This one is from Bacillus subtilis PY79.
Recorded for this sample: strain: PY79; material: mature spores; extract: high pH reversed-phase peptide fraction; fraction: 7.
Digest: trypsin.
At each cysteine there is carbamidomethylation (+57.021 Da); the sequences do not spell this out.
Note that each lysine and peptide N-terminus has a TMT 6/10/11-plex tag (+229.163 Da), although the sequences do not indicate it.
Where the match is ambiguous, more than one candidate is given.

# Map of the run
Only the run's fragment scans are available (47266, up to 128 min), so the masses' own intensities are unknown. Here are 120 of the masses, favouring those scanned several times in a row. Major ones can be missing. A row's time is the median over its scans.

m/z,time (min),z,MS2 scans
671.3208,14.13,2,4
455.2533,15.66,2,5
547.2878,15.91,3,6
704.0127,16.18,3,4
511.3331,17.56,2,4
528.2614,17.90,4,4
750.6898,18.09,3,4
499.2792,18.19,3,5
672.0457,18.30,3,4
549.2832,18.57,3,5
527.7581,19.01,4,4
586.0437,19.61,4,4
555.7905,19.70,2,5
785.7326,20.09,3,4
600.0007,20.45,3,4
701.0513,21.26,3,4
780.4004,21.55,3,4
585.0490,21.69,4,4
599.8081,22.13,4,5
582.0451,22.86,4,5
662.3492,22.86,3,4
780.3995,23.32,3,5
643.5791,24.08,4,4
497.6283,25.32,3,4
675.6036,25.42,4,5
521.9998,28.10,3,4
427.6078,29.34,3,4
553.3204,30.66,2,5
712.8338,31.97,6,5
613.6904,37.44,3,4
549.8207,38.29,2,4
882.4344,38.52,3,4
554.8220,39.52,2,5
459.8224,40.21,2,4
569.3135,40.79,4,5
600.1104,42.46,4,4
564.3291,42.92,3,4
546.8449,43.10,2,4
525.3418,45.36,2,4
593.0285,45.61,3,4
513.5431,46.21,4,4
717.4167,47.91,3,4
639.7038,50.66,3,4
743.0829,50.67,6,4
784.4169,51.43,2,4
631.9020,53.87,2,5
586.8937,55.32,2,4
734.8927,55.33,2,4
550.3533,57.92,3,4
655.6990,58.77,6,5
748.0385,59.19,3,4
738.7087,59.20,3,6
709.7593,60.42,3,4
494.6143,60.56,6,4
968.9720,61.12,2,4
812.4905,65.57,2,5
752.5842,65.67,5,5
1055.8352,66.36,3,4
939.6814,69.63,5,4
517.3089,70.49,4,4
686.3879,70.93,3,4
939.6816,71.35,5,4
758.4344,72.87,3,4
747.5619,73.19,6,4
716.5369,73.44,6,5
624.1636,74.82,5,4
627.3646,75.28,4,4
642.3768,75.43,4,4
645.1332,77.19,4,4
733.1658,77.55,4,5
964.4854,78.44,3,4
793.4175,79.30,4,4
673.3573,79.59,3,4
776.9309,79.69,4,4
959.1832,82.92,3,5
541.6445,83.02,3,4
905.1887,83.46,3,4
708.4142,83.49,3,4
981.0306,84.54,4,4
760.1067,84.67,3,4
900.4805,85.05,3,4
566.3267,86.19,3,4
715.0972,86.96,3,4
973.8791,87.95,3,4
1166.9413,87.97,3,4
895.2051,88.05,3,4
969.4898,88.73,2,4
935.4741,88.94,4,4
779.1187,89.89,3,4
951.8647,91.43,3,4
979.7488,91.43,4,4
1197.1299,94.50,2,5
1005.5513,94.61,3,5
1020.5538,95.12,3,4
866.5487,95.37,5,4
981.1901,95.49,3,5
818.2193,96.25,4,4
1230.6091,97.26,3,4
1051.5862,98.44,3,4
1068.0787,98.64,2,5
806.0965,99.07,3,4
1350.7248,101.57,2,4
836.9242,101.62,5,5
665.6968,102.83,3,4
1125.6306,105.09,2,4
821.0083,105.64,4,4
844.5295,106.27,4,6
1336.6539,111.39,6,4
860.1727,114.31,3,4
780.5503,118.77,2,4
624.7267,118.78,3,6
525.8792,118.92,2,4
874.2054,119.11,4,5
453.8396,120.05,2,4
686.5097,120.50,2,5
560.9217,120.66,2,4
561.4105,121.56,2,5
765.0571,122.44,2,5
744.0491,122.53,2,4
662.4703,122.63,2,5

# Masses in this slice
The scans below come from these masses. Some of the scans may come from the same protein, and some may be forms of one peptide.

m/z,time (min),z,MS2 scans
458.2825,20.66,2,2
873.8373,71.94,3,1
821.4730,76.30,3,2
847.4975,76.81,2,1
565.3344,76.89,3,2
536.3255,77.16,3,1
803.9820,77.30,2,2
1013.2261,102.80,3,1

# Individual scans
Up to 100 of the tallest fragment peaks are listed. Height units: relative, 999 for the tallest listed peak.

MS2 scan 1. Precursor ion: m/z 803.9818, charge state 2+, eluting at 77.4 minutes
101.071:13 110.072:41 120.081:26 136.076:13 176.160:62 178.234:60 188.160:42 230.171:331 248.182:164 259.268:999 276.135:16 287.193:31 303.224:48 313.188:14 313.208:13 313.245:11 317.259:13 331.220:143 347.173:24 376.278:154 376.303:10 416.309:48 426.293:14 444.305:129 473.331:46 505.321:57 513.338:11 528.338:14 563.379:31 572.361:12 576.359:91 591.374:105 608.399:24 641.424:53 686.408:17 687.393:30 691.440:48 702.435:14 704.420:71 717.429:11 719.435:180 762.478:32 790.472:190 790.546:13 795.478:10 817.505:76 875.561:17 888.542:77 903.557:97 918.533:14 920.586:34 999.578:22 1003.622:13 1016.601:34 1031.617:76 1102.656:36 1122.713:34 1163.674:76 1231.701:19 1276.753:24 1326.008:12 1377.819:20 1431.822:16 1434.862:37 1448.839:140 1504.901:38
Call: TLFQALQAEK
Chance of being right: 0.99
Could also be: none
Explained peaks:
101.071 → imm Q
120.081 → imm F
230.171 → whole tag
276.135 → int FQ
303.224 → a1
313.188 → int QAL
331.220 → b1
347.173 → int FQA
376.278 → y1
416.309 → a2
426.293 → b2-H2O
444.305 → b2
505.321 → y2
563.379 → a3
576.359 → y3
591.374 → b3
686.408 → y4-H2O
687.393 → y4-NH3
691.440 → a4
704.420 → y4
719.435 → b4
762.478 → a5
790.472 → b5
795.478 → precursor-NH3++
817.505 → y5
875.561 → a6
888.542 → y6
903.557 → b6
999.578 → y7-NH3
1003.622 → a7
1016.601 → y7
1031.617 → b7
1102.656 → b8
1163.674 → y8
1231.701 → b9
1276.753 → y9

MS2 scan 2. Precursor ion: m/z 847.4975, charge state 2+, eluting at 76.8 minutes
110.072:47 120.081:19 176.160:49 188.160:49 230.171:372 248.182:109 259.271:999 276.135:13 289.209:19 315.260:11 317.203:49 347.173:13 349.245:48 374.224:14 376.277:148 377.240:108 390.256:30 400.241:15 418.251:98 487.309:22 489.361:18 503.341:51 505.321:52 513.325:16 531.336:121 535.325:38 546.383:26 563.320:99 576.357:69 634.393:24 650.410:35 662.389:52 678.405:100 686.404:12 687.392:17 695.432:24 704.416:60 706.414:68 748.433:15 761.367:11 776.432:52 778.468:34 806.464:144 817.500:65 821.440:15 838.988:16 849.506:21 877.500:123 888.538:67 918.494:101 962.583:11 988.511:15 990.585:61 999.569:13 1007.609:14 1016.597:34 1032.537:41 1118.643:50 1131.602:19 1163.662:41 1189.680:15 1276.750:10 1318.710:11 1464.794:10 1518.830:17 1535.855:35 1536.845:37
Relative to scan 1, the neutral mass is about 87.03 Da heavier. Recurring here: scan 1's y2, y3, y4, y5, y6, y7, y8 and y9. Shifted by that mass: scan 1's b1 to 418.251 (b2 here), b2 to 531.336 (b3 here), b3 to 678.405 (b4 here), b4 to 806.464 (b5 here), b5 to 877.500 (b6 here).
Call: STLFQALQAEK
Chance of being right: 0.99
Could also be: none
Explained peaks:
120.081 → imm F
230.171 → whole tag
289.209 → a1
317.203 → b1
347.173 → int FQA
376.277 → y1
390.256 → a2
400.241 → b2-H2O
418.251 → b2
487.309 → y2-H2O
503.341 → a3
505.321 → y2
513.325 → b3-H2O
531.336 → b3
576.357 → y3
650.410 → a4
678.405 → b4
686.404 → y4-H2O
687.392 → y4-NH3
704.416 → y4
778.468 → a5
806.464 → b5
817.500 → y5
838.988 → precursor-NH3++
849.506 → a6
877.500 → b6
888.538 → y6
990.585 → b7
999.569 → y7-NH3
1016.597 → y7
1118.643 → b8
1163.662 → y8
1189.680 → b9
1276.750 → y9

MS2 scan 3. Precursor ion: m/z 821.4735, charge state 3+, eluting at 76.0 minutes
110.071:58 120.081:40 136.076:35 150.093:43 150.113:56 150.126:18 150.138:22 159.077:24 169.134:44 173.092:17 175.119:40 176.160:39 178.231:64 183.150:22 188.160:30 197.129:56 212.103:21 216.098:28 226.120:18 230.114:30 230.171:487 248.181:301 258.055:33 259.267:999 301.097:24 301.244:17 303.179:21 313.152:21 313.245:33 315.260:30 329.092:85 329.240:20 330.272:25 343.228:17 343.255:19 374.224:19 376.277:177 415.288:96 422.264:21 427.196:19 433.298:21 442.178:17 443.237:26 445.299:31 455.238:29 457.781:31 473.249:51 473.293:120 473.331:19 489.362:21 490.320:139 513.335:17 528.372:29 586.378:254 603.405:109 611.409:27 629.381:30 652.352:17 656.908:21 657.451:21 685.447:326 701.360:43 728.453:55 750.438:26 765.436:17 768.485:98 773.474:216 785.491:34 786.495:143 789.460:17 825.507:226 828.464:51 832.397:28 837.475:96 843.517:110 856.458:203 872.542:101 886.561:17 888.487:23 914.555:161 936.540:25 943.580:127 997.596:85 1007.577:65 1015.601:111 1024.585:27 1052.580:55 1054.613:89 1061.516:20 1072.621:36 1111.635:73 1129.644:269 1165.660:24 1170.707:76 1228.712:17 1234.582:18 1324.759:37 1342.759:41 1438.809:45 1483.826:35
Call: GSVLVTGATGGVGGIAVSM[Oxidation]LNK
Chance of being right: 0.99
Could also be: none
Explained peaks:
212.103 → int TGA-H2O
216.098 → int TGG
230.114 → int TGA
230.171 → whole tag
374.224 → b2
376.277 → y1
445.299 → a3
473.293 → b3
490.320 → y2
586.378 → b4
603.405 → y3
657.451 → a5
685.447 → b5
750.438 → y4
768.485 → b6-H2O
773.474 → y5-CH4SO
786.495 → b6
825.507 → b7-H2O
837.475 → y5
843.517 → b7
872.542 → y6-CH4SO
886.561 → a8
914.555 → b8
936.540 → y6
943.580 → y7-CH4SO
997.596 → b9-H2O
1007.577 → y7
1015.601 → b9
1054.613 → b10-H2O
1072.621 → b10
1111.635 → b11-H2O
1129.644 → b11
1170.707 → y10-CH4SO
1228.712 → b12
1342.759 → b14

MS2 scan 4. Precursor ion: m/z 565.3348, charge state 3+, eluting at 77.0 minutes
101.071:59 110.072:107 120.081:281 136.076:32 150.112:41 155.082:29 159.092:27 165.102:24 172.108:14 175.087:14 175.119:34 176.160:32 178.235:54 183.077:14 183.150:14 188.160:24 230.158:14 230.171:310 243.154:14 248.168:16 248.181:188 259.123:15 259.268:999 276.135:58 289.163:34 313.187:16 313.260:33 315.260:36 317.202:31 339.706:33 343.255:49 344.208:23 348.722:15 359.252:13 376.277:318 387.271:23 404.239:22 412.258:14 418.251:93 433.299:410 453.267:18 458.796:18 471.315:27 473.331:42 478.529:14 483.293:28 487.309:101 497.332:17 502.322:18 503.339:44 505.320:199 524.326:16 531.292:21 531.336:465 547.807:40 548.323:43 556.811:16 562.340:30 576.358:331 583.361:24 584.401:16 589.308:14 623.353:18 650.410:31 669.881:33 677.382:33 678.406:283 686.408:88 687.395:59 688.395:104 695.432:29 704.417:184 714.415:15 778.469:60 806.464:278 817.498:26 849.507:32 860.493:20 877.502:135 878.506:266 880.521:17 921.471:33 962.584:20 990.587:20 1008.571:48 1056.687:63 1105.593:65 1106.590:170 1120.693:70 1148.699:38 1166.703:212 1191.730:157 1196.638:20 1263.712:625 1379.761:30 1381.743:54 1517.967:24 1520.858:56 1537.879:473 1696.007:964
The same neutral mass as scan 2, at another charge and at about the same time. Recurring here: scan 2's b5, b6, b7, y1, y2, y3, y4 and y5.
Call: STLFQALQAEK
Chance of being right: 0.99
Could also be: none
Explained peaks:
101.071 → imm Q
120.081 → imm F
230.171 → whole tag
313.187 → int QAL
317.202 → b1
359.252 → y1-NH3
376.277 → y1
418.251 → b2
487.309 → y2-H2O
503.339 → a3
505.320 → y2
531.336 → b3
576.358 → y3
650.410 → a4
678.406 → b4
686.408 → y4-H2O
687.395 → y4-NH3
704.417 → y4
778.469 → a5
806.464 → b5
817.498 → y5
849.507 → a6
877.502 → b6
990.587 → b7

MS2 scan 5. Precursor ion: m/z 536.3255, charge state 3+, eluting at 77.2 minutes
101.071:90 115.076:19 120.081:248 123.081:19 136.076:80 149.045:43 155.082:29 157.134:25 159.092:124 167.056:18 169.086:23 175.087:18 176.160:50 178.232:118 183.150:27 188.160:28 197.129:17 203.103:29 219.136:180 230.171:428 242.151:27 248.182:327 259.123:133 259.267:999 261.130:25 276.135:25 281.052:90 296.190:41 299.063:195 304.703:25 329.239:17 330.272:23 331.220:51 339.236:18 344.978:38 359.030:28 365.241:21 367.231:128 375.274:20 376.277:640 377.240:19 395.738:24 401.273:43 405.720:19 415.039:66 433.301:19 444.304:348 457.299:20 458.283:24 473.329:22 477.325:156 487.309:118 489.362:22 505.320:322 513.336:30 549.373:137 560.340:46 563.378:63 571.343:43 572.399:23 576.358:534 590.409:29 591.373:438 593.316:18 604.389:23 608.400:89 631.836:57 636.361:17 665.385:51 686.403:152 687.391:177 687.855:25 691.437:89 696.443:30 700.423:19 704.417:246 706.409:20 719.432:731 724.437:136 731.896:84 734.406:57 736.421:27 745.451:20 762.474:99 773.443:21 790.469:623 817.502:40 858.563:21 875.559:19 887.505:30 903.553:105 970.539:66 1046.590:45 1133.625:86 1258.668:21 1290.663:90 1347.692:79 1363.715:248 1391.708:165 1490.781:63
The same neutral mass as scan 1, at another charge and at about the same time. The peaks in common include scan 1's b4, b5, b6, y1, y2, y3, y4 and y5.
Call: TLFQALQAEK
Chance of being right: 0.99
Could also be: none
Explained peaks:
101.071 → imm Q
120.081 → imm F
230.171 → whole tag
242.151 → int LQ
276.135 → int FQ
331.220 → b1
376.277 → y1
444.304 → b2
487.309 → y2-H2O
505.320 → y2
563.378 → a3
576.358 → y3
591.373 → b3
686.403 → y4-H2O
687.391 → y4-NH3
691.437 → a4
704.417 → y4
719.432 → b4
762.474 → a5
773.443 → b5-NH3
790.469 → b5
817.502 → y5
875.559 → a6
903.553 → b6

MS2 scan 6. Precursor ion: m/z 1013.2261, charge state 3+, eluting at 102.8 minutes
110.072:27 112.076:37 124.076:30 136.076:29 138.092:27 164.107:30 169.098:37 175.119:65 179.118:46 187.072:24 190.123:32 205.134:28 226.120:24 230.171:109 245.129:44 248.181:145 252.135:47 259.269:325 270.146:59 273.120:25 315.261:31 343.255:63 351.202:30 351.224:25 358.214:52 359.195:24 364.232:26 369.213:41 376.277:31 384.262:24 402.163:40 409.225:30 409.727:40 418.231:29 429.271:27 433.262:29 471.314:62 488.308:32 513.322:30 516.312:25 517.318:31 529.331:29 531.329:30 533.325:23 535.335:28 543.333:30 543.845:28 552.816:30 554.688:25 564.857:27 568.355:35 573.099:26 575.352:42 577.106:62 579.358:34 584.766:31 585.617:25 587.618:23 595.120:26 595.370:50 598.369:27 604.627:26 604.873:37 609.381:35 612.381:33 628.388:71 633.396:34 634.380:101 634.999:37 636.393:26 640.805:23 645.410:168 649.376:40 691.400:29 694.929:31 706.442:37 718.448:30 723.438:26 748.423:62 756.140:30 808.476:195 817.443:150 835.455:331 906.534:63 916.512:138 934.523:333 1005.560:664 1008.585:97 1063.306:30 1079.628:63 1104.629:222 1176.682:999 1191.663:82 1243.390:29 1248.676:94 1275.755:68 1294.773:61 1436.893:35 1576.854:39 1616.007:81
Call: IQYGGSVAVSGLTGGGEVPATVYPFILR
Chance of being right: 0.99
Could also be: none
Explained peaks:
136.076 → imm Y
169.098 → int PA
175.119 → y1
187.072 → int GE
230.171 → whole tag
245.129 → int PF
252.135 → int PAT-H2O
270.146 → int PAT
273.120 → int TGGG
315.261 → a1
343.255 → b1
358.214 → int PFI
359.195 → int SGLT
369.213 → int VPAT
384.262 → y3-NH3
471.314 → b2
531.329 → y4-NH3
628.388 → y5-NH3
634.380 → b3
645.410 → y5
691.400 → b4
748.423 → b5
808.476 → y6
817.443 → b6-H2O
835.455 → b6
916.512 → b7-H2O
934.523 → b7
1005.560 → b8
1008.585 → y8
1079.628 → y9
1104.629 → b9
1176.682 → y10
1191.663 → b10
1248.676 → b11
1275.755 → y11
1576.854 → b15

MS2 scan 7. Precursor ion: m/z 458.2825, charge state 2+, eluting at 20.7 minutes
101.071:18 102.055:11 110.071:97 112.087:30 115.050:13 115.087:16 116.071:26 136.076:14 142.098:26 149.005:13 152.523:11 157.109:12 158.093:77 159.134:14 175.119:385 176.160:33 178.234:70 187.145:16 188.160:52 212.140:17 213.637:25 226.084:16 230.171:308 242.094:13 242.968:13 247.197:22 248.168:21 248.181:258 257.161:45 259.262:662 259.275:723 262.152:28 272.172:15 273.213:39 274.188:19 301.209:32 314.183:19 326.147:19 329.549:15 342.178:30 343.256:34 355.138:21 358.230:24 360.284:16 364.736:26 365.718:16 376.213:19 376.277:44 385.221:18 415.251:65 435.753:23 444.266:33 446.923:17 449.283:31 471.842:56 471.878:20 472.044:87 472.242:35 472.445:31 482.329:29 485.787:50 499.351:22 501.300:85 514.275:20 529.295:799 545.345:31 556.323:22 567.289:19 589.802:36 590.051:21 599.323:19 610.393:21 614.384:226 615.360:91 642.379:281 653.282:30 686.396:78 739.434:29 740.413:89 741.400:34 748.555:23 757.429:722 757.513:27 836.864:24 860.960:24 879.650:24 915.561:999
Call: AGGNIVR
Chance of being right: 0.98
Could also be: none
Explained peaks:
112.087 → imm R-NH3
157.109 → y1-H2O
158.093 → y1-NH3
175.119 → y1
230.171 → whole tag
257.161 → y2-NH3
273.213 → a1
274.188 → y2
301.209 → b1
342.178 → int GGNI
358.230 → b2
415.251 → b3
449.283 → precursor-H2O++
501.300 → a4
529.295 → b4
614.384 → a5
615.360 → y6
642.379 → b5
915.561 → precursor

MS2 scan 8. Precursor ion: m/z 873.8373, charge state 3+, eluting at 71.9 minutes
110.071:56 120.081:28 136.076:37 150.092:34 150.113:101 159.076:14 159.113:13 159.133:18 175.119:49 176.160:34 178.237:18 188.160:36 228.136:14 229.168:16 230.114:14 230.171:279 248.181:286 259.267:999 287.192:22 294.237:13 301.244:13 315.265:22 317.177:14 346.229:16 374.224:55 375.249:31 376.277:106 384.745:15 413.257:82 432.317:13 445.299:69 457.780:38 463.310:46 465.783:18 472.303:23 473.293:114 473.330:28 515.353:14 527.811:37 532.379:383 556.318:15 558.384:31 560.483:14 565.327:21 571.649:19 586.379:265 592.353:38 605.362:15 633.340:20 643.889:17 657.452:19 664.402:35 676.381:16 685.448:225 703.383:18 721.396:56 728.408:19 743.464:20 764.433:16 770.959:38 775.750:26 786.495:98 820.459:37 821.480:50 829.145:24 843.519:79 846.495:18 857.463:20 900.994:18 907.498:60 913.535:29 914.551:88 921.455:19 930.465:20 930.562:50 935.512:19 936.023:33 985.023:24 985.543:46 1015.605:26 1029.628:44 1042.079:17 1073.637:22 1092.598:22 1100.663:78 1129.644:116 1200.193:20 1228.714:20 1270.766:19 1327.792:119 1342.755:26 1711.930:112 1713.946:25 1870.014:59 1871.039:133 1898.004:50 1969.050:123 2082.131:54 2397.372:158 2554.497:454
Against scan 3, this peptide measures about 157.09 Da heavier. The peaks in common include scan 3's b5, b6, b7, b8, b9, b11, b12 and b14.
Call: GSVLVTGATGGVGGIAVSM[Oxidation]LN[Deamidated]KR
Chance of being right: 0.90
Could also be: none
Explained peaks:
175.119 → y1
228.136 → int GGI
230.114 → int TGA
230.171 → whole tag
287.192 → b1
346.229 → a2
374.224 → b2
445.299 → a3
473.293 → b3
515.353 → y2-NH3
532.379 → y2
558.384 → a4
586.379 → b4
657.452 → a5
685.448 → b5
743.464 → y4-NH3
786.495 → b6
843.519 → b7
914.551 → b8
930.562 → y6-CH4SO
1015.605 → b9
1029.628 → y7-CH4SO
1100.663 → y8-CH4SO
1129.644 → b11
1228.714 → b12
1270.766 → y10-CH4SO
1327.792 → y11-CH4SO
1342.755 → b14

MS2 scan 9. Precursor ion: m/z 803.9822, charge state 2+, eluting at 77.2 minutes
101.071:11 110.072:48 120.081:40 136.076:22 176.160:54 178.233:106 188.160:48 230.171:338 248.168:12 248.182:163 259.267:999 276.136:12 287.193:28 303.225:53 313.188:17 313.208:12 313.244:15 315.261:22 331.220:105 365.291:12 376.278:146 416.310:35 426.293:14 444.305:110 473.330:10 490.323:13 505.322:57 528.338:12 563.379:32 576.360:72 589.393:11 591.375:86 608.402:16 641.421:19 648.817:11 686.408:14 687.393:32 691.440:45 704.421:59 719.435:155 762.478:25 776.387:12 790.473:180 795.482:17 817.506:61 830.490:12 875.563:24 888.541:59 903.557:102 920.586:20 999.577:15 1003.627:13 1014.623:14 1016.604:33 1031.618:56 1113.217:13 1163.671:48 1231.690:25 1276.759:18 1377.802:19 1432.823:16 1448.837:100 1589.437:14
The same precursor as scan 1 and at about the same time. Shared peaks include scan 1's y2, y3, y4, y5, y6, y7, y8 and y9.
Call: TLFQALQAEK
Chance of being right: 0.99
Could also be: none
Explained peaks:
101.071 → imm Q
120.081 → imm F
230.171 → whole tag
276.136 → int FQ
303.225 → a1
313.188 → int QAL
331.220 → b1
376.278 → y1
416.310 → a2
426.293 → b2-H2O
444.305 → b2
505.322 → y2
563.379 → a3
576.360 → y3
591.375 → b3
686.408 → y4-H2O
687.393 → y4-NH3
691.440 → a4
704.421 → y4
719.435 → b4
762.478 → a5
790.473 → b5
795.482 → precursor-NH3++
817.506 → y5
875.563 → a6
888.541 → y6
903.557 → b6
999.577 → y7-NH3
1003.627 → a7
1016.604 → y7
1031.618 → b7
1163.671 → y8
1231.690 → b9
1276.759 → y9

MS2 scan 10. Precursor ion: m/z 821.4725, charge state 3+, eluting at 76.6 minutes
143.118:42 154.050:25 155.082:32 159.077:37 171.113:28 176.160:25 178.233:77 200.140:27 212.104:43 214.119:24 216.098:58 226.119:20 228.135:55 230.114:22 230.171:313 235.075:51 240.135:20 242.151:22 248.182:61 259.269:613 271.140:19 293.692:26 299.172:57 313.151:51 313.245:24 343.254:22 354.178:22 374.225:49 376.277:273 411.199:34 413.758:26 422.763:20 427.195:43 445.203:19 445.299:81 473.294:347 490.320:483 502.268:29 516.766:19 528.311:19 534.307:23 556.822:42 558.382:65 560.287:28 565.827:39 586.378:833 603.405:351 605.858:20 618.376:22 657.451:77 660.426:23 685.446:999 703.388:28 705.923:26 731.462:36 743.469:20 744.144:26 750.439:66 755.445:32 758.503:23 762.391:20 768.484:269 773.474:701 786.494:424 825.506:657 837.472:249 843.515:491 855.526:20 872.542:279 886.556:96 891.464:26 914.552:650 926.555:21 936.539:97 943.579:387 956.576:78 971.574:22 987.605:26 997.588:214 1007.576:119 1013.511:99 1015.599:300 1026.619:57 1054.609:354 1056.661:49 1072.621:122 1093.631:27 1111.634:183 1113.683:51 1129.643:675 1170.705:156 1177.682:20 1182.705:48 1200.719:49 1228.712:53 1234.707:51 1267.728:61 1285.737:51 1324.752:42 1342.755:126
The same precursor as scan 3. Recurring here: that scan's b14, y1, y2, y3, y4, y5, y6 and y7.
Call: GSVLVTGATGGVGGIAVSM[Oxidation]LNK
Chance of being right: 0.99
Could also be: none
Explained peaks:
143.118 → int GI-CO
159.077 → int TG
171.113 → int GI
200.140 → int LN-CO
212.104 → int TGA-H2O
214.119 → int GGV
216.098 → int TGG
228.135 → int LN
230.114 → int TGA
230.171 → whole tag
235.075 → int SM[Oxidation]
242.151 → int GIA
271.140 → int GGVG
293.692 → y3-NH3++
299.172 → int GGIA
374.225 → b2
376.277 → y1
445.299 → a3
473.294 → b3
490.320 → y2
558.382 → a4
586.378 → b4
603.405 → y3
657.451 → a5
685.446 → b5
750.439 → y4
758.503 → a6
768.484 → b6-H2O
773.474 → y5-CH4SO
786.494 → b6
825.506 → b7-H2O
837.472 → y5
843.515 → b7
872.542 → y6-CH4SO
886.556 → a8
914.552 → b8
936.539 → y6
943.579 → y7-CH4SO
987.605 → a9
997.588 → b9-H2O
1007.576 → y7
1015.599 → b9
1054.609 → b10-H2O
1056.661 → y8-CH4SO
1072.621 → b10
1111.634 → b11-H2O
1113.683 → y9-CH4SO
1129.643 → b11
1170.705 → y10-CH4SO
1177.682 → y9
1200.719 → a12
1228.712 → b12
1234.707 → y10
1267.728 → b13-H2O
1285.737 → b13
1324.752 → b14-H2O
1342.755 → b14

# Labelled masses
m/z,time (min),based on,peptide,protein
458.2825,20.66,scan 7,AGGNIVR,yhfP
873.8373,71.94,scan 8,GSVLVTGATGGVGGIAVSM[Oxidation]LN[Deamidated]KR,yhfP
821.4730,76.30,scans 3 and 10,GSVLVTGATGGVGGIAVSM[Oxidation]LNK,yhfP
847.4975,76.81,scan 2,STLFQALQAEK,yhfP
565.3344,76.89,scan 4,STLFQALQAEK,yhfP
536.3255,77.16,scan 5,TLFQALQAEK,yhfP
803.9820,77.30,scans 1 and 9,TLFQALQAEK,yhfP
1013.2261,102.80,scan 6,IQYGGSVAVSGLTGGGEVPATVYPFILR,yhfP

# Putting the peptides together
- Scans 1, 2, 3, 4, 5, 6, 7, 8, 9 and 10: 6 peptides of Putative quinone oxidoreductase YhfP (yhfP, O07615). These scans cover residues 2-12, 53-59, 152-174 and 237-264 of its 330 residues.